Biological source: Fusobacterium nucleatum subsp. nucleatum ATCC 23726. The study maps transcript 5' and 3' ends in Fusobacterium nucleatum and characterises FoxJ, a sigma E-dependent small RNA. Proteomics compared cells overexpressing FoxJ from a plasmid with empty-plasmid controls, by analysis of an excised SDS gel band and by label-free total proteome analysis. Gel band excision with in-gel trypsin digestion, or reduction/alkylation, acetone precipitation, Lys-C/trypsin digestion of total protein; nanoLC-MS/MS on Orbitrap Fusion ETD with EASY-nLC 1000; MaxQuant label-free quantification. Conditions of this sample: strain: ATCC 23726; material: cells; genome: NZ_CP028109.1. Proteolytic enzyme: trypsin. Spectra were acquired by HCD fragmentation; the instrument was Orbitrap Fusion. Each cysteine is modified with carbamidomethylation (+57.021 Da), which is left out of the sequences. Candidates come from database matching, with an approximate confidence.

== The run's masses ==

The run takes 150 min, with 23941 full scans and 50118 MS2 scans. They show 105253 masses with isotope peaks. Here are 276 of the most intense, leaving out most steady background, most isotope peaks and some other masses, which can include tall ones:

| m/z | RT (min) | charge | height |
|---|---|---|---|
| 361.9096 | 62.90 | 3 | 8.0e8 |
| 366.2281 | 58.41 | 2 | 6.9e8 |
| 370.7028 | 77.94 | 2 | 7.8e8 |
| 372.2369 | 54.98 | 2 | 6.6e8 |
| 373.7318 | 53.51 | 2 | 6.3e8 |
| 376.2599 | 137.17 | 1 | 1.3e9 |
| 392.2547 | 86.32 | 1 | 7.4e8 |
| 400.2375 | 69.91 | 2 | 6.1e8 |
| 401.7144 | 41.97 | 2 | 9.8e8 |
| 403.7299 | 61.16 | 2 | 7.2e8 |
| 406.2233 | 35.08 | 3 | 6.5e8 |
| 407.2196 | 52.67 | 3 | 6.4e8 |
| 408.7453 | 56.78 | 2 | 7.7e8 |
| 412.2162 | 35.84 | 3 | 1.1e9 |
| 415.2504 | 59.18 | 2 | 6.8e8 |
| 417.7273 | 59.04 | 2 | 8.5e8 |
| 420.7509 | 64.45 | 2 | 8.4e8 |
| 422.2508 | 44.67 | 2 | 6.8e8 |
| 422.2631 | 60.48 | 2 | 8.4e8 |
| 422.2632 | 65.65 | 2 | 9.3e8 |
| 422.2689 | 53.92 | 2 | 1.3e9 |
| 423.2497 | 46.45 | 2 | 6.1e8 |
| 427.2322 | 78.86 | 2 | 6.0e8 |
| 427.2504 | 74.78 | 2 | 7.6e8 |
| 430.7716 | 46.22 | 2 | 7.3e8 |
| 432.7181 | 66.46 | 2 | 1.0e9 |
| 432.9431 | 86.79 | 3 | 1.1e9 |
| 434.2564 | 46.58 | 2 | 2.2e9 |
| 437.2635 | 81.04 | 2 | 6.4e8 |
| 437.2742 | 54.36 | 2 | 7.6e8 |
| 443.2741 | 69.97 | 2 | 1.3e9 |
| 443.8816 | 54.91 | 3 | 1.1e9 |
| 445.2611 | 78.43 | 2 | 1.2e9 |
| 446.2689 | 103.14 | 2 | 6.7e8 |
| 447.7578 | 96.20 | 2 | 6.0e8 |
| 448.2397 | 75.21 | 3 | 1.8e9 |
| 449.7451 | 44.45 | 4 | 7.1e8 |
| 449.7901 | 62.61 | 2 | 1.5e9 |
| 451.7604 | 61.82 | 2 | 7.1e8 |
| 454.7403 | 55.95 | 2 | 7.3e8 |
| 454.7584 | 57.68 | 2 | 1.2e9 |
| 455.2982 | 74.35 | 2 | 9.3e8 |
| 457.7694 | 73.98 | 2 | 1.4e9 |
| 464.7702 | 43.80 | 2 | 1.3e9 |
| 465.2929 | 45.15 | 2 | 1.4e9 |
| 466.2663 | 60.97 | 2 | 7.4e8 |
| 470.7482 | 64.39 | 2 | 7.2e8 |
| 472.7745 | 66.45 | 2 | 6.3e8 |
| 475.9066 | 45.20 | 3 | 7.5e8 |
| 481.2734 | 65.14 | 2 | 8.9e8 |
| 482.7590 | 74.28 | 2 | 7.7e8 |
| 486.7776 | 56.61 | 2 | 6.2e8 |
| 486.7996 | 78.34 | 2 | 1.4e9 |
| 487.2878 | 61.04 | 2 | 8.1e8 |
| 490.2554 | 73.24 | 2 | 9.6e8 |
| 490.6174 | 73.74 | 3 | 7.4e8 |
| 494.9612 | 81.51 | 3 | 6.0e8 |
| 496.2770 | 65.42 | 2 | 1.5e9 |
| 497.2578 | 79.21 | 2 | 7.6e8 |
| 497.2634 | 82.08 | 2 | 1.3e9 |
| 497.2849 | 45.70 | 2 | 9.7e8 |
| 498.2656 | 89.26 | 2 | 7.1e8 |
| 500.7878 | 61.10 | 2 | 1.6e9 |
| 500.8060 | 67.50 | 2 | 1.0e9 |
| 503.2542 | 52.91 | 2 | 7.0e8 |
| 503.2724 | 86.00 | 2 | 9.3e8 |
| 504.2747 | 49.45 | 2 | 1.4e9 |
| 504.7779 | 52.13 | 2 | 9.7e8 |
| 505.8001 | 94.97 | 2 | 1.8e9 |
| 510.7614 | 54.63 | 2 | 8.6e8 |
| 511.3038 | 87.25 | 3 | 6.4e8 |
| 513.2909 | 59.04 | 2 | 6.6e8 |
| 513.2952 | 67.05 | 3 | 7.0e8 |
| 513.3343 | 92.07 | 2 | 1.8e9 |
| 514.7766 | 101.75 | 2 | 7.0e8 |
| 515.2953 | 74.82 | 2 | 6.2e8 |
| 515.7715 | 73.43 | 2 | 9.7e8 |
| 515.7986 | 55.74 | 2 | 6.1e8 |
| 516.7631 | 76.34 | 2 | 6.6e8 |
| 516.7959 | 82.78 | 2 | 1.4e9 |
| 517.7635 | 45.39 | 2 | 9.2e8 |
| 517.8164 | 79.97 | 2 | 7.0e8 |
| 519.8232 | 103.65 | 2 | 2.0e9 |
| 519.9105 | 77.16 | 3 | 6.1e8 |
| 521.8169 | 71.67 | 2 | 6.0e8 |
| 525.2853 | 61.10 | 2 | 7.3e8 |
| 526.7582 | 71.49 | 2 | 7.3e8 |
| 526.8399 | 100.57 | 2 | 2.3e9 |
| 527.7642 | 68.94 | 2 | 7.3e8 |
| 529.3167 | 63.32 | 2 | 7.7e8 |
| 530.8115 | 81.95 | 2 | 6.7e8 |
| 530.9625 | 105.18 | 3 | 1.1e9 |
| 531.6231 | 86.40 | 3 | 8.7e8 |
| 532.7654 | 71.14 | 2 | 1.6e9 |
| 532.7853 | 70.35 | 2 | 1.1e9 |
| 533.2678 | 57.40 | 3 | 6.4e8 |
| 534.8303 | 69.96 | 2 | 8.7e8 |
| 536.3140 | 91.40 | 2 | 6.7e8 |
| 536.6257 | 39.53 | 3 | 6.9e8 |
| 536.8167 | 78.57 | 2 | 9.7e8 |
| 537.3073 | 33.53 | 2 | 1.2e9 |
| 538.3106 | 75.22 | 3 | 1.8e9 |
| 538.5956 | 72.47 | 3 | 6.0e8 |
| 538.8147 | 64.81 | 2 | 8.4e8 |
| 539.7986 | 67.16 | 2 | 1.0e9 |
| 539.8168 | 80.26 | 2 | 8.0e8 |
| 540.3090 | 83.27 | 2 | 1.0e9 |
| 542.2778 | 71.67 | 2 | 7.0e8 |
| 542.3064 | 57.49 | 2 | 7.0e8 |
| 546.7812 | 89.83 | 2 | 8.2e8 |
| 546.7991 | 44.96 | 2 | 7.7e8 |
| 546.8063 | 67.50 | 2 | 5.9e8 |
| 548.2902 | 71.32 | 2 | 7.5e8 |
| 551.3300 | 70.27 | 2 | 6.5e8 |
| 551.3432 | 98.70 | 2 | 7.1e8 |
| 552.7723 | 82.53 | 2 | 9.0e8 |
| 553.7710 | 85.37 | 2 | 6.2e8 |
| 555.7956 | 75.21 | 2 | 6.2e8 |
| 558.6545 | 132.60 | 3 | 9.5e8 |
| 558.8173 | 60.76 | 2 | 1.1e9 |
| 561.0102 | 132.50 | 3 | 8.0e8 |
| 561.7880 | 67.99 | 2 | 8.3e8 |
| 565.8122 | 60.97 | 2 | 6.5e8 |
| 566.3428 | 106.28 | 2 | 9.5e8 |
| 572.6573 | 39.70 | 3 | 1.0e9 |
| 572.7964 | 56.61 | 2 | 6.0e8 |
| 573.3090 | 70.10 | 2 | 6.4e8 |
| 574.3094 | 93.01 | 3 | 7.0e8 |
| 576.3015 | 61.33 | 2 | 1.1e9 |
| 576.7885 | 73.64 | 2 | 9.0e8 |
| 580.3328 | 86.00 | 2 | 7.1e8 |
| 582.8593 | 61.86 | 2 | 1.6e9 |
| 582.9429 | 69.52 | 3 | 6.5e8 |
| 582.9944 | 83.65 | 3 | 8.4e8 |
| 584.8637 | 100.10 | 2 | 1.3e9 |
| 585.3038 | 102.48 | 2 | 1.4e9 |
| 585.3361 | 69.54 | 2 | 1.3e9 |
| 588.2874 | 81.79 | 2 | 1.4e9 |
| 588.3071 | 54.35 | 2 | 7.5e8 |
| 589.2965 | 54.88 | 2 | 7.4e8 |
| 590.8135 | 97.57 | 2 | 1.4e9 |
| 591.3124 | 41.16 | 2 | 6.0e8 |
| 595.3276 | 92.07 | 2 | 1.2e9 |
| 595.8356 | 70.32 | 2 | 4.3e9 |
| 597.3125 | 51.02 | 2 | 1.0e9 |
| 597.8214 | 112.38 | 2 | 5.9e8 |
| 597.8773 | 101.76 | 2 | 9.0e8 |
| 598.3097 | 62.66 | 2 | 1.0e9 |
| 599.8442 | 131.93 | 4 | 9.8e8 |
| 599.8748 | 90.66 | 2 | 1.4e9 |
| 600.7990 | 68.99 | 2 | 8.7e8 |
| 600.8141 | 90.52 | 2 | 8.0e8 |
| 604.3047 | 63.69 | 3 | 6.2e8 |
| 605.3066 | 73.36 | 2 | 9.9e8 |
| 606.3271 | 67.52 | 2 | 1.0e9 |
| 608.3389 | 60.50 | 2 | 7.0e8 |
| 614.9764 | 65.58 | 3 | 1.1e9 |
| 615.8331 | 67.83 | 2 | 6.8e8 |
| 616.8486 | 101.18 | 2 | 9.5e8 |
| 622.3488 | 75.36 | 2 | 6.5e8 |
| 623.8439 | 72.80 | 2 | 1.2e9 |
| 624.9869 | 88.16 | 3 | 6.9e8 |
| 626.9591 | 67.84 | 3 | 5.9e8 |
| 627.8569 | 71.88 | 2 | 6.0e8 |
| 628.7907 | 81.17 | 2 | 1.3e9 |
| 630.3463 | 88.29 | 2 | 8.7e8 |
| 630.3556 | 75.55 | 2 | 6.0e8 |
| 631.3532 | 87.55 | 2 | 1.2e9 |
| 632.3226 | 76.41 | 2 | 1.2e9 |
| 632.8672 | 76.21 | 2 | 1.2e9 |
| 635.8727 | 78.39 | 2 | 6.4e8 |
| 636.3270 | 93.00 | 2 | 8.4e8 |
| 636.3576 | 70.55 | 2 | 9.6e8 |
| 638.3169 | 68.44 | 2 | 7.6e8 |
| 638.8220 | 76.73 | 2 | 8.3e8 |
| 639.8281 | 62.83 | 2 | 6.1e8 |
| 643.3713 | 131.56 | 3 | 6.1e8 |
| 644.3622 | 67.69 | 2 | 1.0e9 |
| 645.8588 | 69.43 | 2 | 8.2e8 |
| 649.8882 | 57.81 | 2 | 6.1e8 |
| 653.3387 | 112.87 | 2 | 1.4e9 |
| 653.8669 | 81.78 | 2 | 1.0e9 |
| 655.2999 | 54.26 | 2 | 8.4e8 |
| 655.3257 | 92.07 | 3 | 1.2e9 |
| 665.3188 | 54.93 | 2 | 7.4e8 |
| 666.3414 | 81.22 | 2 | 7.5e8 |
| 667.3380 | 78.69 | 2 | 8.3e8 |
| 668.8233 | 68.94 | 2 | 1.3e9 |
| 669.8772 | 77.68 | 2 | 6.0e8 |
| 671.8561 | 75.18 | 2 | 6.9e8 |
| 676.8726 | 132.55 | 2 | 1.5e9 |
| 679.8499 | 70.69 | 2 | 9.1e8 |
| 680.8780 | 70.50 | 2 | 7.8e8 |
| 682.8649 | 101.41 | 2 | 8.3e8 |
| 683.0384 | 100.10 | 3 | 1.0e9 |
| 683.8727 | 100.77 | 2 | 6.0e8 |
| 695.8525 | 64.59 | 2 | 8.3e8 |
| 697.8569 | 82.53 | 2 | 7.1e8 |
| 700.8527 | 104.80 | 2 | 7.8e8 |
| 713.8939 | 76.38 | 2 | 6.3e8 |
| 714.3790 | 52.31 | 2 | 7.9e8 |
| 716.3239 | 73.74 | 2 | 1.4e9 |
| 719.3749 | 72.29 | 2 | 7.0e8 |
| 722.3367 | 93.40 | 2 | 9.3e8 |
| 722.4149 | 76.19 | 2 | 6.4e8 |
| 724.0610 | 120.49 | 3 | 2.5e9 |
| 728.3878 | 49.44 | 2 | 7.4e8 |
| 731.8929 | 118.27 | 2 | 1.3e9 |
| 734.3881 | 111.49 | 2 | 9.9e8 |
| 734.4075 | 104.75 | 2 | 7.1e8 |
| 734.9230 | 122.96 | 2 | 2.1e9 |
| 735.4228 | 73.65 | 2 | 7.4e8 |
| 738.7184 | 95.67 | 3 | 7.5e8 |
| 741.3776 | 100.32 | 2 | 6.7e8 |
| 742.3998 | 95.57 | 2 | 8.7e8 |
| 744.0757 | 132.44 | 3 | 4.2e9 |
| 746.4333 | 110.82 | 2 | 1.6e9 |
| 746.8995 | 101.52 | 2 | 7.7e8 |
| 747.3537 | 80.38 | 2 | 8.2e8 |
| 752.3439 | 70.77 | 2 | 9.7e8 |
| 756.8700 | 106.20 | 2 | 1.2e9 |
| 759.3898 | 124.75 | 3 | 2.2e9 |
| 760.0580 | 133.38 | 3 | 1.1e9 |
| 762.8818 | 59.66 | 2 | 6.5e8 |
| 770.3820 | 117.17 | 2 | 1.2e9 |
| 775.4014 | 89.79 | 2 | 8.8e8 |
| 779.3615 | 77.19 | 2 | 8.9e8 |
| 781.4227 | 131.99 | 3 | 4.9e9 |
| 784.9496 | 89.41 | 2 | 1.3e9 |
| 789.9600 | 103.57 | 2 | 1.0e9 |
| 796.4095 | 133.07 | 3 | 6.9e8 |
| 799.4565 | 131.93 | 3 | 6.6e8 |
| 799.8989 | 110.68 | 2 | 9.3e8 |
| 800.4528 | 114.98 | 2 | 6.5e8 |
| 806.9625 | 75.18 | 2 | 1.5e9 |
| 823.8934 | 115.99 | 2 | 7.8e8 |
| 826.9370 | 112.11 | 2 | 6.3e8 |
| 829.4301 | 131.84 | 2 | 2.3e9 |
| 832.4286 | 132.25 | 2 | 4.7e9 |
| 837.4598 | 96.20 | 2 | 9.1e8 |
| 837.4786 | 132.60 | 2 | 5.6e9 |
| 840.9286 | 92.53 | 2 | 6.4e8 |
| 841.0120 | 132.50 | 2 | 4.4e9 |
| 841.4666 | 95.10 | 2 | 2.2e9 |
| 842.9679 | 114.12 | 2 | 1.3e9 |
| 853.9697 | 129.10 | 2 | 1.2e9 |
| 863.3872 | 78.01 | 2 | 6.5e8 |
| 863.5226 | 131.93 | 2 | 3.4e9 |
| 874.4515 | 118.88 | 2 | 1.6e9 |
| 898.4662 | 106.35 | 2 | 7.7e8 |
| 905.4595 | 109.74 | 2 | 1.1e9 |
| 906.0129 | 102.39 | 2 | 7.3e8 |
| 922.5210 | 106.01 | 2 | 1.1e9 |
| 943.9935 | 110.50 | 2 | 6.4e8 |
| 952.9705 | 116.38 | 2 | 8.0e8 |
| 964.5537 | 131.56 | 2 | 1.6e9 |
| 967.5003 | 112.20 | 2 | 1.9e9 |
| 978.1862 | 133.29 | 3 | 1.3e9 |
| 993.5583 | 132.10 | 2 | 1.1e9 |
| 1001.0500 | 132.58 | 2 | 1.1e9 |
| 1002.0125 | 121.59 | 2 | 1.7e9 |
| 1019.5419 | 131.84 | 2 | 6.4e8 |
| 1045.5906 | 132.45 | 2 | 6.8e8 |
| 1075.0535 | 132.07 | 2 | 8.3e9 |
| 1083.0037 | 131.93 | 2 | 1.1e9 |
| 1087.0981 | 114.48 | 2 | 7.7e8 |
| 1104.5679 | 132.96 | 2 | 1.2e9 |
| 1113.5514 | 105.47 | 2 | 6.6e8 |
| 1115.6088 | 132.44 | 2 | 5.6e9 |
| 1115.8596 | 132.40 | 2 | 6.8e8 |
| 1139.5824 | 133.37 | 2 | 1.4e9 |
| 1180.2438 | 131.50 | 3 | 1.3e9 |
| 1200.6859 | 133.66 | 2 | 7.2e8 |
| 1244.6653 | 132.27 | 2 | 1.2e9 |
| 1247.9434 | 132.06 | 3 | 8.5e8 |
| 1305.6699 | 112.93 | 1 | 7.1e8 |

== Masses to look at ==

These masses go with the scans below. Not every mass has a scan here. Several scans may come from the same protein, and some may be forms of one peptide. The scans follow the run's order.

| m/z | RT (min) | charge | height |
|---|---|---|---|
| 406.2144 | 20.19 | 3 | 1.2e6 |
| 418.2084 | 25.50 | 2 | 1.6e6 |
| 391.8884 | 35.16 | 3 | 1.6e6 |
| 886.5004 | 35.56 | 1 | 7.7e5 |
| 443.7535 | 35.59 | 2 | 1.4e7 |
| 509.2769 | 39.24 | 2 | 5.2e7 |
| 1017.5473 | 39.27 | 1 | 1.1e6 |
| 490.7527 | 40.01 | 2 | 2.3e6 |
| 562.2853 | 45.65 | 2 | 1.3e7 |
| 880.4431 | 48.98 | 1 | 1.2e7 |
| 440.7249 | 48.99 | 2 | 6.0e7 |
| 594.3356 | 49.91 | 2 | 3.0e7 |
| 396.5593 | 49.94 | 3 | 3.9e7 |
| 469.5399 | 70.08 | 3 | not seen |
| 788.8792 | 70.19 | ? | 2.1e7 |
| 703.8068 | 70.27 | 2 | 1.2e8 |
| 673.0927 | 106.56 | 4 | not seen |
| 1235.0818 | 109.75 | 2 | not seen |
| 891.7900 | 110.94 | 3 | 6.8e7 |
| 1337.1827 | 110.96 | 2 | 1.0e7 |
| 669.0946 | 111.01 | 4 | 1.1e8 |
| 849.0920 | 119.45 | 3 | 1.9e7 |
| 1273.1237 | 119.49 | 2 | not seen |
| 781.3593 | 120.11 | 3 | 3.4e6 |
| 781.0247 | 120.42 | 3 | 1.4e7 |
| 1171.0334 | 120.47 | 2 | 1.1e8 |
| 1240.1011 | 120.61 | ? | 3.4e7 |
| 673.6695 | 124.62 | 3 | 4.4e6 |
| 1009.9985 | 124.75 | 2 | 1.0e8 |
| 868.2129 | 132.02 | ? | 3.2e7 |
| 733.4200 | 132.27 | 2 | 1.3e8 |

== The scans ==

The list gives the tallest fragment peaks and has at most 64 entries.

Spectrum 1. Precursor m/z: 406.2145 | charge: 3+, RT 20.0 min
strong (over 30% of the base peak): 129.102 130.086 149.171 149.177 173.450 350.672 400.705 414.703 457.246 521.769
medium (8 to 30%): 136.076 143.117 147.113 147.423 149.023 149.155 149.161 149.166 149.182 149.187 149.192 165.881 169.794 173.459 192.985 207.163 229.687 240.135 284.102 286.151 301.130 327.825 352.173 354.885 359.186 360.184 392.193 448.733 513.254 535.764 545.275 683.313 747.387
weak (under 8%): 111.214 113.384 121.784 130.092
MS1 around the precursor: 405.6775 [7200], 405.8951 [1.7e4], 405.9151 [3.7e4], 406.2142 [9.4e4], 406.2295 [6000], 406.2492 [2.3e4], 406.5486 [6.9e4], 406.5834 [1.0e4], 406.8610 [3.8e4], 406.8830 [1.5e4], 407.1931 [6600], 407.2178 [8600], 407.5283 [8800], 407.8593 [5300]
Fragment annotation:
ion	m/z
y_1-H2O	129.102
y_1-NH3	130.086
y_1	147.113
b_2	286.151
b_5++	350.672
b_6++	414.703
b_8++	535.764
b_5-NH3	683.313
Best match: REEREQIEK (moderate, 75%); or other (very weak, 25%)
Protein: 4-hydroxy-3-methylbut-2-enyl diphosphate reductase (ispH, Q8RI52), if the peptide is right

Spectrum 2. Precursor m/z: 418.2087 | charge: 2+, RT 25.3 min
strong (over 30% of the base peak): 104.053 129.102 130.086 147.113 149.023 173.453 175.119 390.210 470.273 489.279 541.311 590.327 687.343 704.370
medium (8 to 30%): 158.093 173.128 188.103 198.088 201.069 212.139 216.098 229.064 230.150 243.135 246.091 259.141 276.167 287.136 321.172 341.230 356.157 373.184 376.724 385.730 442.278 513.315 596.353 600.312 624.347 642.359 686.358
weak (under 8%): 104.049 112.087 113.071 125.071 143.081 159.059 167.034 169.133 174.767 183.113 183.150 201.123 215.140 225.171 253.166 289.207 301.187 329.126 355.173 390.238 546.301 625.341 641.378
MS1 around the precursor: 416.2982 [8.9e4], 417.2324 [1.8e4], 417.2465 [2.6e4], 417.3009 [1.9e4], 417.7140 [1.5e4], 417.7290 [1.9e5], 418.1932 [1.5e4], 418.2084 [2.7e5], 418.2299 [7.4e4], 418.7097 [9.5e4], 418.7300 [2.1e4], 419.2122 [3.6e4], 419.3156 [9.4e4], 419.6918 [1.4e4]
Fragment annotation:
ion	m/z
Imm-M	104.053
Imm-R-NH3	112.087
y_1-NH3	158.093
int. TV-CO	173.128
y_1	175.119
int. TV-H2O	183.113
int. NT-CO	188.103
int. NT-H2O	198.088
int. TV	201.123
int. NT	216.098
b_2-NH3	229.064
b_2	246.091
y_2-NH3	259.141
y_2	276.167
b_3-H2O	329.126
y_3-NH3	373.184
y_3	390.210
y_4	489.279
y_5	590.327
y_6-H2O	686.358
y_6-NH3	687.343
y_6	704.370
Best match: MNTVNTR (very strong, 99%)
Protein: L-lysine 2,3-aminomutase (kamA, Q8RHX4)

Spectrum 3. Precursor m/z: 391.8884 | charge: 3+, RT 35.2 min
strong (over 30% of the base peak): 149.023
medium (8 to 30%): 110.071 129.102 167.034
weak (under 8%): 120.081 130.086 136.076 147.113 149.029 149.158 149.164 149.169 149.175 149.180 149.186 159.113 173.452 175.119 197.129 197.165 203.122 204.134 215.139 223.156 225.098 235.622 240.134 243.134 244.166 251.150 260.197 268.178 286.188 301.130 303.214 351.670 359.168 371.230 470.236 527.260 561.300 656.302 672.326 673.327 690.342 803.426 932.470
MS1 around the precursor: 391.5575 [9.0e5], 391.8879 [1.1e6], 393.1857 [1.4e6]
Fragment annotation:
ion	m/z
y_1	175.119
y_2-NH3	286.188
y_2	303.214
b_3	371.230
y_4	561.300
y_5-H2O	672.326
y_5	690.342
y_6	803.426
y_7	932.470
Best match: KIEIEEEKR (strong, 90%)
Protein: 4-hydroxy-3-methylbut-2-enyl diphosphate reductase (ispH, Q8RI52)

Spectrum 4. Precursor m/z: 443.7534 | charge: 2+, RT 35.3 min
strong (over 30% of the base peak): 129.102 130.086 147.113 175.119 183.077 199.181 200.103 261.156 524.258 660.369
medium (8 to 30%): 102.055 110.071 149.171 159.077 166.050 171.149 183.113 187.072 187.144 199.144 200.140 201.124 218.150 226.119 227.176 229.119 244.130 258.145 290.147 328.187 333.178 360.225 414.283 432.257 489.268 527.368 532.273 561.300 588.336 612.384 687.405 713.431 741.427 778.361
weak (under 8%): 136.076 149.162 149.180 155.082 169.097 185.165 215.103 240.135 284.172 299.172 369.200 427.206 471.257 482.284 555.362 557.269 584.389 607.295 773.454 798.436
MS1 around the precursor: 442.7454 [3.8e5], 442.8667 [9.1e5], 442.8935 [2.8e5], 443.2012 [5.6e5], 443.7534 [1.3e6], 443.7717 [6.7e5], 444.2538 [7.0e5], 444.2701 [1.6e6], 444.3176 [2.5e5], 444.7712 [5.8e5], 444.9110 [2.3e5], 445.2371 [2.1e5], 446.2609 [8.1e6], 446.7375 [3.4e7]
Fragment annotation:
ion	m/z
Imm-E	102.055
y_1-H2O	129.102
y_1-NH3	130.086
y_1	147.113
b_2-NH3	183.077
b_2	200.103
y_2-NH3	244.130
y_2	261.156
b_3	299.172
int. VVE	328.187
y_3	360.225
y_4-H2O	471.257
y_4	489.268
y_5	588.336
y_6	687.405
y_7-NH3	798.436
Best match: AQVVEVNK (very strong, 99%)
Protein: 4-hydroxy-3-methylbut-2-enyl diphosphate reductase (ispH, Q8RI52)

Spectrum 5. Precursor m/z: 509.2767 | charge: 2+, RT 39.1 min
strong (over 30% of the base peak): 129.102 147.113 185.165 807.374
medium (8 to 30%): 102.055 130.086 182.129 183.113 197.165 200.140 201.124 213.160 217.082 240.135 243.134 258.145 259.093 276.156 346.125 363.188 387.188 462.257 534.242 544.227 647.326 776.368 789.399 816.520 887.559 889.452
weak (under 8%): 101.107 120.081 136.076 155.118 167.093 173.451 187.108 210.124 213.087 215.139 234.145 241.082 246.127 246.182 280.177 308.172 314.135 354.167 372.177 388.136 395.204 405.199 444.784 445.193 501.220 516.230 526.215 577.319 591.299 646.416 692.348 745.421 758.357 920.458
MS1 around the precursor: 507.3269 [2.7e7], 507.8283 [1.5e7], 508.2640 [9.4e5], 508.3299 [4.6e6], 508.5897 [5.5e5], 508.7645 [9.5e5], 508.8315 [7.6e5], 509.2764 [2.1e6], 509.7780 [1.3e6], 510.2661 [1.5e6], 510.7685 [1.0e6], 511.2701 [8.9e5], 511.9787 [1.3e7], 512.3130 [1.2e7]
Compared with scan 3, the neutral mass is about 156.10 Da lighter. Moved by the same mass: that scan's y_2 to 147.113 (y_1 here), y_4 to 405.199 (y_3 here), y_5 to 534.242 (y_4 here), y_6 to 647.326 (y_5 here), y_7 to 776.368 (y_6 here).
Fragment annotation:
ion	m/z
a_1	101.107
Imm-E	102.055
y_1-H2O	129.102
y_1-NH3	130.086
y_1	147.113
b_4-NH3++	234.145
y_2-H2O	258.145
y_2	276.156
int. EIE-H2O	354.167
b_6-NH3++	363.188
int. EIE	372.177
y_3-H2O	387.188
int. EEE	388.136
y_3	405.199
int. EIEE	501.220
y_4-H2O	516.230
y_4	534.242
y_5	647.326
y_6-H2O	758.357
y_6	776.368
y_7	889.452
Best match: KIEIEEEK (very strong, 99%)
Protein: 4-hydroxy-3-methylbut-2-enyl diphosphate reductase (ispH, Q8RI52)
Another precursor seems to contribute: VISEEVSEK (2+), giving b_2 213.160, y_4 462.257, y_5 591.299, y_7 807.374, y_8 920.458

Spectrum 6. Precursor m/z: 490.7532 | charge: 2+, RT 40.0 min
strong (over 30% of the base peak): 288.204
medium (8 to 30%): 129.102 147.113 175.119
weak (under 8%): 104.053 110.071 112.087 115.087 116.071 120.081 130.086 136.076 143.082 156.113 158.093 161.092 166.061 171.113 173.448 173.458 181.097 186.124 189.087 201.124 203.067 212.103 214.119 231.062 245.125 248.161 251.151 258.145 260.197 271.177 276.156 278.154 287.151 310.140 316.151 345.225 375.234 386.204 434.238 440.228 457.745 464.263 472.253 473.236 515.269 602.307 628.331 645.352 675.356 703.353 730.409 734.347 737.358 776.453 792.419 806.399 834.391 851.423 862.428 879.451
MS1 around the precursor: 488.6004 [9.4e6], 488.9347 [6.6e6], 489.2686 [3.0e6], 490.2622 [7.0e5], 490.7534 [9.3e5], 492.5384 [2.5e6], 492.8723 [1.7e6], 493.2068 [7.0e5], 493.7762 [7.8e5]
Fragment annotation:
ion	m/z
Imm-M	104.053
Imm-R-NH3	112.087
Imm-F	120.081
y_1-H2O	129.102
y_1-NH3	130.086
y_1	147.113
a_2	161.092
b_2	189.087
y_4++	245.125
y_2	278.154
y_7++	440.228
y_5	645.352
a_6	675.356
b_6	703.353
y_6	792.419
a_7	806.399
b_7	834.391
y_7-NH3	862.428
y_7	879.451
Best match: TSFRPNMK (very strong, 99%)
Protein: Uncharacterized protein (HMPREF0397_0046, D5RA11)

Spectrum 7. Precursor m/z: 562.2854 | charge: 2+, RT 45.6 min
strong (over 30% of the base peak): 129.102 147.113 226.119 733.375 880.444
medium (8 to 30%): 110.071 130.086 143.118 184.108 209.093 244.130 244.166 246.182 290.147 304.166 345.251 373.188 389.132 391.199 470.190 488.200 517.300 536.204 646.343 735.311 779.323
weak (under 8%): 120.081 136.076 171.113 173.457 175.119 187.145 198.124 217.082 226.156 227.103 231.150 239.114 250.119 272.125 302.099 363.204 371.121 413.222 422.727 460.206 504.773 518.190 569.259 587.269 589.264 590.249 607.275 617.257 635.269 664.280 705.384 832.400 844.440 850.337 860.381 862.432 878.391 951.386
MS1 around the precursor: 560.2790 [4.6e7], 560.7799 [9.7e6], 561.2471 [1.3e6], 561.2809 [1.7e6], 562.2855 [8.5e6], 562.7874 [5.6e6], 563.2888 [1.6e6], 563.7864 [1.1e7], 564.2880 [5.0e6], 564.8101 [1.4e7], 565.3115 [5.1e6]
Fragment annotation:
ion	m/z
Imm-F	120.081
y_1-H2O	129.102
y_1-NH3	130.086
y_1	147.113
int. SE	217.082
b_2-H2O	226.119
b_2-NH3	227.103
b_2	244.130
y_2	246.182
int. GDV	272.125
int. EGD	302.099
y_3	345.251
a_3	363.204
b_3-H2O	373.188
int. SEGD	389.132
b_3	391.199
y_9++	504.773
y_5	517.300
b_5-H2O	589.264
b_5-NH3	590.249
b_5	607.275
y_6	646.343
y_7	733.375
b_7	779.323
b_8-H2O	860.381
y_8-H2O	862.432
b_8	878.391
y_8	880.444
Best match: DKFSEGDVVK (very strong, 99%)
Protein: 4-hydroxy-3-methylbut-2-enyl diphosphate reductase (ispH, Q8RI52)

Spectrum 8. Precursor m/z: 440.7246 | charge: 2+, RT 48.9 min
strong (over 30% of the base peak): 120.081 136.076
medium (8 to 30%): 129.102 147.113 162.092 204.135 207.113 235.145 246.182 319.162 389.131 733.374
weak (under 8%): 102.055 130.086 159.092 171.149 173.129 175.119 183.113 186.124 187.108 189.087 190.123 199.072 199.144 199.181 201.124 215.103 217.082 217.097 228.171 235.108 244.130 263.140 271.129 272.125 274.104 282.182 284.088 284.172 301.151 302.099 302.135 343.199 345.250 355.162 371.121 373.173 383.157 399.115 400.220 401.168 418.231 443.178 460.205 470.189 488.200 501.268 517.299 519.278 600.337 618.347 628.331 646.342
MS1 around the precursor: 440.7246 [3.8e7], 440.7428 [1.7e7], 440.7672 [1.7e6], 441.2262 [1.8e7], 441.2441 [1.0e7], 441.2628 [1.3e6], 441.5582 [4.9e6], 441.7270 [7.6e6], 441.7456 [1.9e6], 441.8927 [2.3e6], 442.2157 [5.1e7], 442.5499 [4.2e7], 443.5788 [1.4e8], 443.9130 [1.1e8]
Compared with scan 7, the neutral mass is about 243.12 Da lighter. Recurring here: scan 7's y_1, y_2, y_3, y_5, y_6 and y_7.
Fragment annotation:
ion	m/z
Imm-E	102.055
Imm-F	120.081
y_1-H2O	129.102
y_1-NH3	130.086
y_1	147.113
int. VV-CO	171.149
int. DV-CO	187.108
int. SE-CO	189.087
int. SE-H2O	199.072
int. VV	199.144
a_2	207.113
int. DV	215.103
int. SE	217.082
b_2-H2O	217.097
y_2-H2O	228.171
b_2	235.108
y_2	246.182
int. GDV	272.125
int. SEG	274.104
int. EGD-H2O	284.088
int. EGD	302.099
y_3	345.250
int. SEGD	389.131
int. EGDV	401.168
y_5	517.299
y_6-H2O	628.331
y_6	646.342
y_7	733.374
Best match: FSEGDVVK (very strong, 99%)
Protein: 4-hydroxy-3-methylbut-2-enyl diphosphate reductase (ispH, Q8RI52)

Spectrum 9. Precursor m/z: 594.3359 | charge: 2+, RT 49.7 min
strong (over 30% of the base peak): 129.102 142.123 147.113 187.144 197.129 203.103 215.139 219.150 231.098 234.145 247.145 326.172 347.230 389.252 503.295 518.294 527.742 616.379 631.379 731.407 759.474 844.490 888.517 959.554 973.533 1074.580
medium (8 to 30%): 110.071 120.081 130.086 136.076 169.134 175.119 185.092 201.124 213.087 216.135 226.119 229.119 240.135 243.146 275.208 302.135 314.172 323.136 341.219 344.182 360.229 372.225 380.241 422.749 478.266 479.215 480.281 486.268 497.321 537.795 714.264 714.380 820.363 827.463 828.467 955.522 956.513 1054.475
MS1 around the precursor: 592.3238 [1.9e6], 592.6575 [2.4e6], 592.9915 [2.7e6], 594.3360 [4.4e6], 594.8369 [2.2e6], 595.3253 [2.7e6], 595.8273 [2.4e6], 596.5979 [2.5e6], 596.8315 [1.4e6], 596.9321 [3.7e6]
Fragment annotation:
ion	m/z
y_1-H2O	129.102
y_1-NH3	130.086
y_1	147.113
a_2	187.144
b_2-H2O	197.129
int. LD-CO	201.124
b_2	215.139
int. LD	229.119
int. NK	243.146
y_2	275.208
b_3-H2O	326.172
b_3	344.182
y_3-NH3	372.225
y_3	389.252
y_7++	422.749
y_8-H2O++	478.266
y_4-NH3	486.268
y_4	503.295
y_9++	537.795
y_5	616.379
y_6-NH3	714.380
y_6	731.407
y_7-NH3	827.463
y_7	844.490
y_8-H2O	955.522
y_8-NH3	956.513
y_8	973.533
y_9	1074.580
Best match: ITELDLNNKK (very strong, 99%)
Protein: 4-hydroxy-3-methylbut-2-enyl diphosphate reductase (ispH, Q8RI52)
Another precursor seems to contribute: TEAEKLELTR (2+), giving y_1 175.119, b_2 231.098, b_3 302.135, y_4 518.294, y_5 631.379, y_6 759.474, y_7 888.517, y_8 959.554

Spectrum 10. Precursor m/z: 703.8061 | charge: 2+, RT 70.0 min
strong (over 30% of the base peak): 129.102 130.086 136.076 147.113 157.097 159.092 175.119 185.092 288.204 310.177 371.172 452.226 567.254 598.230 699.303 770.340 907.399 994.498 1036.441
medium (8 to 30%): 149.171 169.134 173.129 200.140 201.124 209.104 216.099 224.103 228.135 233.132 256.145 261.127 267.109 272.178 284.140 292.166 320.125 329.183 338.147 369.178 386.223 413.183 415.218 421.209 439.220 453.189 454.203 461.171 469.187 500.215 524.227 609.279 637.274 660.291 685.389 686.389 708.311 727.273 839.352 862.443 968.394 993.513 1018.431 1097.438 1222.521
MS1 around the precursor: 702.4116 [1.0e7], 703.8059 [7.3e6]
Fragment annotation:
ion	m/z
y_1-H2O	129.102
y_1-NH3	130.086
Imm-Y	136.076
y_1	147.113
a_2	157.097
Imm-W	159.092
b_2	185.092
int. HA	209.104
int. PW-CO	256.145
int. EH	267.109
int. PW	284.140
y_2-H2O	292.166
y_2	310.177
int. EHA	338.147
b_3	371.172
int. PWE	413.183
y_3-H2O	421.209
y_3	439.220
int. WEH	453.189
y_7++	454.203
int. AMEE	461.171
int. EHAM	469.187
b_4	500.215
int. WEHA	524.227
a_5	609.279
b_5	637.274
y_10++	660.291
y_5	699.303
b_6	708.311
y_6	770.340
b_7	839.352
y_7	907.399
b_8	968.394
y_8-H2O	1018.431
y_8	1036.441
b_9	1097.438
y_9	1222.521
Best match: SPWEHAMEEYK (very strong, 99%)
Protein: 4-hydroxy-3-methylbut-2-enyl diphosphate reductase (ispH, Q8RI52)

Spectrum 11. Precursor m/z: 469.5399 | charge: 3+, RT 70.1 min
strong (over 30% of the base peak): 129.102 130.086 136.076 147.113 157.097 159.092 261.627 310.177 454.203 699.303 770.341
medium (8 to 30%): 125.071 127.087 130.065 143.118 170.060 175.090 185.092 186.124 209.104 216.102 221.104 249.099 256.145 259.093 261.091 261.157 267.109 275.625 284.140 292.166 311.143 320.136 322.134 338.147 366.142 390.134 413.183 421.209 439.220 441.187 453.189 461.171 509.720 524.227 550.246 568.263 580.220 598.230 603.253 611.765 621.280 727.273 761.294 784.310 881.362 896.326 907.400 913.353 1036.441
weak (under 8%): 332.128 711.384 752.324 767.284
The same neutral mass as scan 10, at another charge and at about the same time. Recurring here: scan 10's y_1, y_2, y_3, y_5, y_6, y_7, y_7++ and y_8.
Fragment annotation:
ion	m/z
y_1-H2O	129.102
y_1-NH3	130.086
Imm-Y	136.076
y_1	147.113
a_2	157.097
Imm-W	159.092
b_2	185.092
int. HA	209.104
int. EH-H2O	249.099
int. PW-CO	256.145
int. EE	259.093
int. ME	261.091
int. EH	267.109
int. PW	284.140
y_2-H2O	292.166
y_2	310.177
int. EHA-H2O	320.136
int. AME	332.128
int. EHA	338.147
int. MEE	390.134
int. PWE	413.183
y_3-H2O	421.209
y_3	439.220
int. WEH	453.189
y_7++	454.203
int. AMEE	461.171
y_8-H2O++	509.720
int. WEHA	524.227
y_4-H2O	550.246
y_4	568.263
y_9-NH3++	603.253
y_9++	611.765
int. PWEHA	621.280
y_5	699.303
y_6-H2O	752.324
y_6	770.341
y_7	907.400
y_8	1036.441
Best match: SPWEHAMEEYK (very strong, 99%)
Protein: 4-hydroxy-3-methylbut-2-enyl diphosphate reductase (ispH, Q8RI52)

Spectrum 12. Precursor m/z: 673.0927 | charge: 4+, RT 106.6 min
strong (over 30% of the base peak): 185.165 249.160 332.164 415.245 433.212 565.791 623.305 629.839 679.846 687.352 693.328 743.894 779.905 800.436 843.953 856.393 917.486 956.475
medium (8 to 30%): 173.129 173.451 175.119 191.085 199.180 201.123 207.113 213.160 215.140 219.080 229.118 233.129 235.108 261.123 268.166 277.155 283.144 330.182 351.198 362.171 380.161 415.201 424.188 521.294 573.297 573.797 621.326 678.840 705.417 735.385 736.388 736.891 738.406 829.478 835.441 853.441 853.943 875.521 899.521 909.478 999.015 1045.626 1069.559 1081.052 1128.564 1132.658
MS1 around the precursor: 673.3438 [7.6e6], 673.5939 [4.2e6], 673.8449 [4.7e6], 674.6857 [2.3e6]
Fragment annotation:
ion	m/z
int. SL-CO	173.129
a_2	191.085
int. SL	201.123
int. FS-CO	207.113
int. IT	215.140
b_2	219.080
int. ID	229.118
int. PY-CO	233.129
int. FS	235.108
int. PY	261.123
b_3-CH4SO	268.166
b_3	332.164
int. TPY	362.171
b_4-H2O	415.201
y_6++	415.245
int. PYY	424.188
b_4	433.212
y_9++	573.297
y_9++ isotope	573.797
y_10-NH3++	621.326
y_10++	629.839
y_11-NH3++	678.840
y_11++	687.352
b_6	693.328
y_12-NH3++	735.385
y_12++	743.894
y_13++	800.436
y_6	829.478
y_14-NH3++	835.441
y_14++	843.953
b_7	856.393
y_15++	917.486
y_16++	999.015
y_9-NH3	1128.564
Best match: M(+15.99)AITPYYFSLIDLNSDRCPIRK (very strong, 99%)
Protein: L-lysine 2,3-aminomutase (kamA, Q8RHX4)

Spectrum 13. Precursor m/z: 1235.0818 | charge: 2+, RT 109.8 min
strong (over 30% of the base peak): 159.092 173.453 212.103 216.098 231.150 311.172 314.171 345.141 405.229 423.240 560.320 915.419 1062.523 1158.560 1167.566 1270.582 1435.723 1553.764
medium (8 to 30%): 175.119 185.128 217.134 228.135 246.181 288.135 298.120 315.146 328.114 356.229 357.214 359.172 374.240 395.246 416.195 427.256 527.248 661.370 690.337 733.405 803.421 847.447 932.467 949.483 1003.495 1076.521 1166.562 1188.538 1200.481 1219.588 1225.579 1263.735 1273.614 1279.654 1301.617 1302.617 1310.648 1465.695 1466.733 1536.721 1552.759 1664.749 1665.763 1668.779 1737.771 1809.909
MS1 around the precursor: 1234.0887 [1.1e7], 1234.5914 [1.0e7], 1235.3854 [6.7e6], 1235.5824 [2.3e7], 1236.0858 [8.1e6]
Fragment annotation:
ion	m/z
Imm-W	159.092
y_2	246.181
int. PNV	311.172
y_3-H2O	356.229
y_3-NH3	357.214
int. FPN	359.172
y_3	374.240
a_3	395.246
b_3-H2O	405.229
int. TWQ	416.195
b_3	423.240
int. PNVTD	527.248
y_4	560.320
y_5	661.370
b_6	733.405
y_6	847.447
b_8	949.483
y_8	1076.521
Best match: KFFPNVTDEEWNDWTWQVK (very strong, 99%)
Protein: L-lysine 2,3-aminomutase (kamA, Q8RHX4)
Another precursor seems to contribute: SQELGREDSWIYAEIGQCLGR (2+), giving y_1 175.119, b_2 216.098, b_3 345.141, y_6 690.337, y_7 803.421, b_8 915.419, y_8 932.467, y_9 1003.495, y_10 1166.562, b_10 1188.538, y_11 1279.654, b_11 1301.617, y_13 1552.759, b_14 1664.749

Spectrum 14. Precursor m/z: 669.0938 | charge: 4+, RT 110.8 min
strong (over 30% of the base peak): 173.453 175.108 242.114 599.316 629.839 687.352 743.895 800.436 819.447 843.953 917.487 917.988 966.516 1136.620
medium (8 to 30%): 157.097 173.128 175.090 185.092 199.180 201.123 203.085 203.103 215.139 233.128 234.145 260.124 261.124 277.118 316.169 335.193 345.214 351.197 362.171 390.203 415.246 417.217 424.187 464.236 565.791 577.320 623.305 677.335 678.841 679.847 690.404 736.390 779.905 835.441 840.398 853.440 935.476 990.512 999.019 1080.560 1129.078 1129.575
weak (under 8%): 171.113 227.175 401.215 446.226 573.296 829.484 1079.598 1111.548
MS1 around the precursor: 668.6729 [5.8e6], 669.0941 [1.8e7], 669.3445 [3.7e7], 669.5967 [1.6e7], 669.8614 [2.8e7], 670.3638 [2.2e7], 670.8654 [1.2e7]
Compared with scan 12, this peptide measures about 16.00 Da lighter. Shared peaks include that scan's y_9++, y_10++, y_11++, y_12++, y_13++, y_14++, y_15++ and y_16++. Moved by the same mass: scan 12's b_2 to 203.085, b_3 to 316.169, b_4 to 417.217, b_6 to 677.335, b_7 to 840.398.
Fragment annotation:
ion	m/z
a_2	175.090
b_2	203.085
b_3	316.169
int. TPY	362.171
y_6++	415.246
b_4	417.217
int. PYY	424.187
y_9++	573.296
y_10++	629.839
b_6	677.335
y_11-NH3++	678.841
y_11++	687.352
y_12++	743.895
y_13++	800.436
y_6	829.484
y_14-NH3++	835.441
b_7	840.398
y_14++	843.953
y_15++	917.487
y_15++ isotope	917.988
y_16-NH3++	990.512
y_16++	999.019
y_17++	1080.560
y_18++	1129.078
y_18++ isotope	1129.575
Best match: MAITPYYFSLIDLNSDRCPIRK (very strong, 99%)
Protein: L-lysine 2,3-aminomutase (kamA, Q8RHX4)
Another precursor seems to contribute: TTGIFELLETSK (2+), giving b_2 203.103, y_2 234.145, b_3 260.124, y_3 335.193, y_4 464.236, y_5 577.320, y_6 690.404, y_7 819.447, y_8 966.516, y_9 1079.598, y_10 1136.620

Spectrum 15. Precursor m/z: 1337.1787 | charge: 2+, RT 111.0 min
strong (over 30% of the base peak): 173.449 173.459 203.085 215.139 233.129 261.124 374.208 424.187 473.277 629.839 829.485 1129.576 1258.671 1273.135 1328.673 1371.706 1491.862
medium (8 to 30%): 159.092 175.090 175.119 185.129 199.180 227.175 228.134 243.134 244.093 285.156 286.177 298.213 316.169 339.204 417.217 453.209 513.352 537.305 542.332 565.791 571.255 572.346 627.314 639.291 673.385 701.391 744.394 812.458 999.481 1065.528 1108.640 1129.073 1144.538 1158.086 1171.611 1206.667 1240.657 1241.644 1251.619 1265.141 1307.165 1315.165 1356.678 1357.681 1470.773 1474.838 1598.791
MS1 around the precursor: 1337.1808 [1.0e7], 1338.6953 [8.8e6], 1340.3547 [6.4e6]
The same neutral mass as scan 14, at another charge and at about the same time. The peaks in common include that scan's b_2, b_3, b_4, y_6 and y_18++.
Fragment annotation:
ion	m/z
a_2	175.090
b_2	203.085
int. AIT	286.177
b_3	316.169
b_4	417.217
int. PYY	424.187
y_4	513.352
int. PYYF	571.255
y_5	673.385
y_6-NH3	812.458
y_6	829.485
y_18++	1129.073
y_18++ isotope	1129.576
y_10-H2O	1240.657
y_10-NH3	1241.644
y_10	1258.671
p-NH3++	1328.673
y_11-NH3	1356.678
y_11-NH3 isotope	1357.681
Best match: MAITPYYFSLIDLNSDRCPIRK (strong, 90%)
Protein: L-lysine 2,3-aminomutase (kamA, Q8RHX4)

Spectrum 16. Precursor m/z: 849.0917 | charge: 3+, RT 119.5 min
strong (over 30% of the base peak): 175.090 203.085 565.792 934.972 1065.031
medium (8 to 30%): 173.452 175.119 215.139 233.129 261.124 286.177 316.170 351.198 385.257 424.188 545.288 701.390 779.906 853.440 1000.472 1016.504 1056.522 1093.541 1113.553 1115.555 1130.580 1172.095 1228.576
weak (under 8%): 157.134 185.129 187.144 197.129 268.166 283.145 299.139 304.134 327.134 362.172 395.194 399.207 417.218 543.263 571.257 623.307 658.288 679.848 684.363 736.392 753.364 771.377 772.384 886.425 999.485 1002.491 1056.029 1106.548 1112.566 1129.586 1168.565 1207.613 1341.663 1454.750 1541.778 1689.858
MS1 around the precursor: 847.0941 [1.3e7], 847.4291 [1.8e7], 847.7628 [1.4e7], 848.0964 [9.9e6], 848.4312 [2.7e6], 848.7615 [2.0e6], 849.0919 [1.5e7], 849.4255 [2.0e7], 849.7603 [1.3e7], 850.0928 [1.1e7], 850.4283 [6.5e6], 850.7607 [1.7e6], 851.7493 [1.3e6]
Relative to scan 15, the neutral mass is about 128.09 Da lighter. Shared peaks include that scan's b_2, b_3 and b_4. Moved by the same mass, divided by the ion's charge: scan 15's y_4 to 385.257 (y_3 here), y_5 to 545.288 (y_4 here), y_6 to 701.390 (y_5 here), y_10 to 1130.580 (y_9 here), y_18++ to 1065.031 (y_17++ here).
Fragment annotation:
ion	m/z
int. AI-CO	157.134
a_2	175.090
y_1	175.119
int. AI	185.129
int. IT-CO	187.144
int. IT-H2O	197.129
b_2	203.085
int. IT	215.139
int. PY-CO	233.129
int. PY	261.124
int. AIT-H2O	268.166
int. AIT	286.177
int. YY-CO	299.139
b_3	316.170
int. YY	327.134
y_5++	351.198
int. TPY	362.172
y_3	385.257
b_4-H2O	399.207
b_4	417.218
int. PYY	424.188
y_4	545.288
y_9++	565.792
int. PYYF	571.257
y_10++	623.307
int. PYYFS	658.288
y_11++	679.848
y_5-NH3	684.363
y_5	701.390
y_12++	736.392
int. PYYFSL	771.377
y_13++	779.906
y_14++	853.440
y_7-NH3	886.425
y_15++	934.972
y_8-H2O	999.485
y_8-NH3	1000.472
y_16++	1016.504
y_17-H2O++	1056.029
y_17-NH3++	1056.522
y_17++	1065.031
y_18-H2O++	1106.548
y_9-H2O	1112.566
y_9-NH3	1113.553
y_18++	1115.555
y_9	1130.580
y_19++	1172.095
y_20++	1207.613
y_10-NH3	1228.576
y_11-NH3	1341.663
y_12-NH3	1454.750
y_13-NH3	1541.778
Best match: MAITPYYFSLIDLNSDRCPIR (very strong, 99%)
Protein: L-lysine 2,3-aminomutase (kamA, Q8RHX4)

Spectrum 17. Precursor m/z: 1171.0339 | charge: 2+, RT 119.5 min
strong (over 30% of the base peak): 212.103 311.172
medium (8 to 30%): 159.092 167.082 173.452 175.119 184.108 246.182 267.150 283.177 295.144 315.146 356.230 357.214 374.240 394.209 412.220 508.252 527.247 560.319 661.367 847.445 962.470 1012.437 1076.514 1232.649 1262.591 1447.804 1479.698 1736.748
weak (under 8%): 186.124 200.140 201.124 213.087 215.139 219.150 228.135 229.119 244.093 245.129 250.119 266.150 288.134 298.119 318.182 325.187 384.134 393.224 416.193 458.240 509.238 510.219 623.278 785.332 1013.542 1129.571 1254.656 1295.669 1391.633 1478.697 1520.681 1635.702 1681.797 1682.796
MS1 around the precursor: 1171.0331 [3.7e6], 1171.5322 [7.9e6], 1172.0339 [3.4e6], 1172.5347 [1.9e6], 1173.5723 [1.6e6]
Against scan 13, the neutral mass is about 128.10 Da lighter. The peaks in common include scan 13's y_2, y_3, y_4, y_5, y_6 and y_8. Shifted by that mass: scan 13's b_3 to 295.144 (b_2 here).
Fragment annotation:
ion	m/z
Imm-W	159.092
y_2	246.182
a_2	267.150
b_2	295.144
int. PNV	311.172
y_3-H2O	356.230
y_3-NH3	357.214
y_3	374.240
int. PNVT	412.220
int. TWQ	416.193
int. FPNV	458.240
int. PNVTD	527.247
y_4	560.319
y_5	661.367
y_6	847.445
y_7	962.470
y_8	1076.514
y_9	1262.591
y_10	1391.633
y_11	1520.681
y_12	1635.702
y_13	1736.748
Best match: FFPNVTDEEWNDWTWQVK (very strong, 99%)
Protein: L-lysine 2,3-aminomutase (kamA, Q8RHX4)

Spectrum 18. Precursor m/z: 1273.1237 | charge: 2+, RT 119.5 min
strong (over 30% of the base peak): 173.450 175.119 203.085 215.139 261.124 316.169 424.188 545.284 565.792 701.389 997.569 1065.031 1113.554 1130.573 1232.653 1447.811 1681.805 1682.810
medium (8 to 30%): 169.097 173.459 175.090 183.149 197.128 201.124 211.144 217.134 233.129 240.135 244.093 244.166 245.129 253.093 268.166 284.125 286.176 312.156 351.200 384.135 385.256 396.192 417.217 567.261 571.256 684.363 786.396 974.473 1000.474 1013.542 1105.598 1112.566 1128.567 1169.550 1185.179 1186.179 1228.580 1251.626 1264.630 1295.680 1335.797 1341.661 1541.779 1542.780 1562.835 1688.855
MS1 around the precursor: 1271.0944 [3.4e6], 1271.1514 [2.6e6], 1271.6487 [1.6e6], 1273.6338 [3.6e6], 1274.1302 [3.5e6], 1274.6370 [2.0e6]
Same neutral mass as scan 16, at another charge and at about the same time. Shared peaks include scan 16's b_3, b_4, y_1, y_3, y_4, y_5, y_9 and y_17++.
Fragment annotation:
ion	m/z
a_2	175.090
y_1	175.119
b_2	203.085
int. AIT-H2O	268.166
int. AIT	286.176
b_3	316.169
y_3	385.256
b_4	417.217
int. PYY	424.188
y_4	545.284
int. PYYF	571.256
y_5-NH3	684.363
y_5	701.389
y_17++	1065.031
y_9-H2O	1112.566
y_9-NH3	1113.554
y_9	1130.573
y_10-NH3	1228.580
p-NH3++	1264.630
y_11-NH3	1341.661
y_13-NH3	1541.779
y_13-NH3 isotope	1542.780
y_14-NH3	1688.855
Best match: MAITPYYFSLIDLNSDRCPIR (strong, 90%)
Protein: L-lysine 2,3-aminomutase (kamA, Q8RHX4)

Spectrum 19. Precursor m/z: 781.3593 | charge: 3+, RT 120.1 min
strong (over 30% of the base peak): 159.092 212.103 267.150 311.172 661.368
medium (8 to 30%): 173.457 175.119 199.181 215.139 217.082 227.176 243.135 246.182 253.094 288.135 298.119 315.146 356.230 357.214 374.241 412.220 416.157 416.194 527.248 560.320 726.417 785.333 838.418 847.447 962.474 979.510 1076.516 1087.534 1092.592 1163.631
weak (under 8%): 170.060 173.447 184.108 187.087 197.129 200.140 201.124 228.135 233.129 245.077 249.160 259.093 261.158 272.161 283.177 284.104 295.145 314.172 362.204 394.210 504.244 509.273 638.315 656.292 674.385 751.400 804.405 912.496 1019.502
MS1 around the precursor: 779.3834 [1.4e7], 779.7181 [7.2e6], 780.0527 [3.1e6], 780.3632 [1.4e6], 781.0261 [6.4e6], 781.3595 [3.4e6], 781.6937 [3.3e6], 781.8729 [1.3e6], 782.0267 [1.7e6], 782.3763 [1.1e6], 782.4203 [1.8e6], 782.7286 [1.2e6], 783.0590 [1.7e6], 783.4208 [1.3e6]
Fragment annotation:
ion	m/z
Imm-W	159.092
y_2	246.182
a_2	267.150
b_2	295.145
int. PNV	311.172
y_3-H2O	356.230
y_3-NH3	357.214
y_3	374.241
int. PNVT	412.220
int. WND	416.157
int. TWQ	416.194
int. PNVTD	527.248
y_4	560.320
int. PNVTDE	656.292
y_5	661.368
y_6	847.447
y_7	962.474
y_8	1076.516
Best match: FFPNVTDEEWNDWTWQVK via the M+1 peak (weak, 50%); or FFPDVTDEQWNDWTWQVK via the M+1 peak (weak, 40%)
The evidence is split between these peptides.
Protein: L-lysine 2,3-aminomutase (kamA, Q8RHX4), if the peptide is right

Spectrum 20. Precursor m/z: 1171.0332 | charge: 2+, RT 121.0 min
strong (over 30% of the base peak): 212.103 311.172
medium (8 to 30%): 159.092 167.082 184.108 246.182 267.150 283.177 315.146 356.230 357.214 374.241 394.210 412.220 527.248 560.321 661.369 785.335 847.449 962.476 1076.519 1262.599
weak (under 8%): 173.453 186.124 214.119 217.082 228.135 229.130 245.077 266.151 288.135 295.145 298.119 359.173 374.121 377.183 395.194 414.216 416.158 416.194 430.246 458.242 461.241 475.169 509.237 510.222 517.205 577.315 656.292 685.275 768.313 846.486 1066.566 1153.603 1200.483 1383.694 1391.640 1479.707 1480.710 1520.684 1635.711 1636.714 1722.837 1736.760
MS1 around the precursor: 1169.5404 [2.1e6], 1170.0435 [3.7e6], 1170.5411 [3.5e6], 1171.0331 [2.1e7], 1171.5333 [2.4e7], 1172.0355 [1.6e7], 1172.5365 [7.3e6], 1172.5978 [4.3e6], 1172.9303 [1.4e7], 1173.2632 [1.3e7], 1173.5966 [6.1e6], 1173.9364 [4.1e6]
The same precursor as scan 17, but 2 min later. The peaks in common include that scan's y_6, y_7, y_8, y_9, y_10, y_11, y_12 and y_13.
Fragment annotation:
ion	m/z
Imm-W	159.092
y_2	246.182
a_2	267.150
b_2	295.145
int. PNV	311.172
y_3-H2O	356.230
y_3-NH3	357.214
int. FPN	359.173
int. DEE	374.121
y_3	374.241
int. PNVT	412.220
int. WQV	414.216
int. WND	416.158
int. TWQ	416.194
int. FPNV	458.242
int. TDEE	475.169
int. NDWT	517.205
int. PNVTD	527.248
y_4	560.321
int. PNVTDE	656.292
y_5	661.369
y_6	847.449
y_7	962.476
y_8	1076.519
y_9	1262.599
y_10	1391.640
y_11	1520.684
y_12	1635.711
y_12 isotope	1636.714
y_13	1736.760
Best match: FFPNVTDEEWNDWTWQVK (very strong, 99%)
Protein: L-lysine 2,3-aminomutase (kamA, Q8RHX4)

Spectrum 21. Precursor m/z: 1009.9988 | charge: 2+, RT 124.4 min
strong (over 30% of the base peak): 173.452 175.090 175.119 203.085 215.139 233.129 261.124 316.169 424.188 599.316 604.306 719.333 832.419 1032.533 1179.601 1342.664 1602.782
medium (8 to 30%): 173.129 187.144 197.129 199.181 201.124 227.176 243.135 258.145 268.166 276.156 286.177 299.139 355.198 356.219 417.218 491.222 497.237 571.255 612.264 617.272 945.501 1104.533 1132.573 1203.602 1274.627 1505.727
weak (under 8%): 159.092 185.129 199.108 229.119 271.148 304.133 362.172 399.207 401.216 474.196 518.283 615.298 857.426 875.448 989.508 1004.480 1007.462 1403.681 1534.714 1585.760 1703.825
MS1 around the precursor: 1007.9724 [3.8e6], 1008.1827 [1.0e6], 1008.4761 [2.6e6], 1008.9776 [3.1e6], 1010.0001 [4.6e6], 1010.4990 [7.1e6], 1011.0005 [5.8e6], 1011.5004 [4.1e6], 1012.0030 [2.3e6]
Relative to scan 18, the neutral mass is about 526.25 Da lighter. Recurring here: scan 18's b_2, b_3, b_4 and y_1.
Fragment annotation:
ion	m/z
int. SL-CO	173.129
a_2	175.090
y_1	175.119
int. AI	185.129
int. IT-CO	187.144
int. IT-H2O	197.129
int. TP	199.108
int. LI-CO	199.181
int. SL	201.124
b_2	203.085
int. IT	215.139
int. LI	227.176
int. ID	229.119
int. PY-CO	233.129
int. PY	261.124
int. AIT-H2O	268.166
int. AIT	286.177
b_3	316.169
int. TPY	362.172
b_4-H2O	399.207
b_4	417.218
int. PYY	424.188
y_4-NH3	474.196
y_4	491.222
int. PYYF	571.255
y_5	604.306
y_6	719.333
y_7	832.419
y_8	945.501
y_9	1032.533
y_10	1179.601
y_11	1342.664
y_12	1505.727
y_13-NH3	1585.760
y_13	1602.782
y_14	1703.825
Best match: MAITPYYFSLIDLNSDR (very strong, 99%)
Protein: L-lysine 2,3-aminomutase (kamA, Q8RHX4)

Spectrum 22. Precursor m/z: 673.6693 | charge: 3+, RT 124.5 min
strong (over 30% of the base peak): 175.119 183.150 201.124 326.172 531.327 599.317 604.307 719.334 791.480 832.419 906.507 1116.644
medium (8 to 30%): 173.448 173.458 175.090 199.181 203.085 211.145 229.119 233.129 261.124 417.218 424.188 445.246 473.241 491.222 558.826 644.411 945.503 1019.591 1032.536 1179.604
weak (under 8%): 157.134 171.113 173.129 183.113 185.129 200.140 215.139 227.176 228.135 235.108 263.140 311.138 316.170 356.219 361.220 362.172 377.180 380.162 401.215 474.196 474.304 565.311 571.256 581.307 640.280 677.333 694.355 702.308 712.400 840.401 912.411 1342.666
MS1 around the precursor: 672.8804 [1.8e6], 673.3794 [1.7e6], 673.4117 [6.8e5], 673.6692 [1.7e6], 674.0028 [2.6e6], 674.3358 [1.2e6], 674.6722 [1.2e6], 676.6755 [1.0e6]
Same neutral mass as scan 21, at another charge and at about the same time. Recurring here: scan 21's y_4, y_5, y_6, y_7, y_8, y_9, y_10 and y_11.
Fragment annotation:
ion	m/z
a_2	175.090
y_1	175.119
b_2	203.085
b_3	316.170
int. TPY	362.172
y_3	377.180
b_4	417.218
int. PYY	424.188
y_4-NH3	474.196
y_4	491.222
int. PYYF	571.256
y_5	604.307
b_6	677.333
y_6-NH3	702.308
y_6	719.334
y_7	832.419
b_7	840.401
y_8	945.503
y_9	1032.536
y_10	1179.604
y_11	1342.666
Best match: MAITPYYFSLIDLNSDR (very strong, 99%)
Protein: L-lysine 2,3-aminomutase (kamA, Q8RHX4)
Another precursor seems to contribute: DIPIDFLGLSVR (2+), giving b_2 229.119, b_3 326.172, y_3 361.220, y_4 474.304, y_5 531.327, y_6 644.411, y_7 791.480, y_8 906.507, y_9 1019.591, y_10 1116.644

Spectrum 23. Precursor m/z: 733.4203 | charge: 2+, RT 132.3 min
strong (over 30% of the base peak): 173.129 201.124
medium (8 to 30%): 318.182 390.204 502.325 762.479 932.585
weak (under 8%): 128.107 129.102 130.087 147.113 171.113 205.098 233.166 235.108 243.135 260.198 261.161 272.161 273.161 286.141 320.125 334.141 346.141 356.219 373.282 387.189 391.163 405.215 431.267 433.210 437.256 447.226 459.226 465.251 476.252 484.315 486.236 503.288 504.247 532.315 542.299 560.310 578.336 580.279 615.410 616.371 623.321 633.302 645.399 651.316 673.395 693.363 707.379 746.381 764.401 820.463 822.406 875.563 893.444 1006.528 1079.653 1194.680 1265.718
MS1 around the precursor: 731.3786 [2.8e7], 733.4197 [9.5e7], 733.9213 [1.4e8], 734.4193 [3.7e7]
Fragment annotation:
ion	m/z
y_1-H2O	129.102
y_1-NH3	130.087
y_1	147.113
int. VA	171.113
a_2	173.129
b_2	201.124
int. FG	205.098
int. LF-CO	233.166
int. IE	243.135
y_2	260.198
int. LF	261.161
b_3	272.161
int. VAD	286.141
int. FGL	318.182
int. DFG	320.125
int. ADF	334.141
int. IEL	356.219
y_3	373.282
b_4	387.189
int. FIE	390.204
int. ADFG	391.163
int. GLFI	431.267
int. VADF	433.210
int. FGLF	465.251
y_4-H2O	484.315
y_4	502.325
int. LFIE	503.288
y_5	615.410
y_6	762.479
y_7	875.563
y_8	932.585
y_9	1079.653
y_10	1194.680
y_11	1265.718
Best match: TVADFGLFIELIK (very strong, 99%)
Protein: 4-hydroxy-3-methylbut-2-enyl diphosphate reductase (ispH, Q8RI52)

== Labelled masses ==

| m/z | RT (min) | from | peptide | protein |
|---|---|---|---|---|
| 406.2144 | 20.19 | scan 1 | REEREQIEK (uncertain) | ispH, if the peptide is right |
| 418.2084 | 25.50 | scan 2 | MNTVNTR | kamA |
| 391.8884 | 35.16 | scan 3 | KIEIEEEKR | ispH |
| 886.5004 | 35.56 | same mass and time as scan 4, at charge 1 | AQVVEVNK | ispH |
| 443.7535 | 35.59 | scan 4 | AQVVEVNK | ispH |
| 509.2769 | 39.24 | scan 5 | KIEIEEEK | ispH |
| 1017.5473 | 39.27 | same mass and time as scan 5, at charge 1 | KIEIEEEK | ispH |
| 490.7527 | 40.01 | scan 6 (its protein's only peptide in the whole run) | TSFRPNMK | Uncharacterized protein (D5RA11) (rests on one peptide) |
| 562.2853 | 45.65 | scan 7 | DKFSEGDVVK | ispH |
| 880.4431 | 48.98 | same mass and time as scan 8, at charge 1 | FSEGDVVK | ispH |
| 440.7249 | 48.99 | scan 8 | FSEGDVVK | ispH |
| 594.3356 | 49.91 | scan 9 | ITELDLNNKK | ispH |
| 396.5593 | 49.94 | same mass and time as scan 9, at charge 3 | ITELDLNNKK | ispH |
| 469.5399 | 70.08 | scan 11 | SPWEHAMEEYK | ispH |
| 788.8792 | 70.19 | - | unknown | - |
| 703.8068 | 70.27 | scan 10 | SPWEHAMEEYK | ispH |
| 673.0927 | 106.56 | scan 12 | M(+15.99)AITPYYFSLIDLNSDRCPIRK | kamA |
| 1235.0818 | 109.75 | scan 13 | KFFPNVTDEEWNDWTWQVK | kamA |
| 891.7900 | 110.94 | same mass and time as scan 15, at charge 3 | MAITPYYFSLIDLNSDRCPIRK | kamA |
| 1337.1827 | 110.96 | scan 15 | MAITPYYFSLIDLNSDRCPIRK | kamA |
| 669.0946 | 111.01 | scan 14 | MAITPYYFSLIDLNSDRCPIRK | kamA |
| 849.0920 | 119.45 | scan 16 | MAITPYYFSLIDLNSDRCPIR | kamA |
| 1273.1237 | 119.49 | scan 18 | MAITPYYFSLIDLNSDRCPIR | kamA |
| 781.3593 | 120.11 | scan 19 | FFPNVTDEEWNDWTWQVK via the M+1 peak (uncertain) | kamA, if the peptide is right |
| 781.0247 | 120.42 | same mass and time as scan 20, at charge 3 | FFPNVTDEEWNDWTWQVK | kamA |
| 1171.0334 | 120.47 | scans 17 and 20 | FFPNVTDEEWNDWTWQVK | kamA |
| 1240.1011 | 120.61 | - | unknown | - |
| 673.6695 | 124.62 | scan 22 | MAITPYYFSLIDLNSDR | kamA |
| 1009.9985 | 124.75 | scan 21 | MAITPYYFSLIDLNSDR | kamA |
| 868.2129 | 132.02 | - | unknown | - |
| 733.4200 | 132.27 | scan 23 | TVADFGLFIELIK | ispH |

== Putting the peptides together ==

- Scans 2, 12, 13, 14, 15, 16, 17, 18, 20, 21 and 22: 6 peptides of L-lysine 2,3-aminomutase (kamA, Q8RHX4). These scans cover residues 1-7, 9-27 and 59-80 of its 425 residues. Scan 19 may belong here too.
- Scans 3, 4, 5, 7, 8, 9, 10, 11 and 23: 8 peptides of 4-hydroxy-3-methylbut-2-enyl diphosphate reductase (ispH, Q8RI52). These scans cover residues 701-710, 721-731, 742-754, 775-792 and 803-811 of its 827 residues. Scan 1 may belong here too.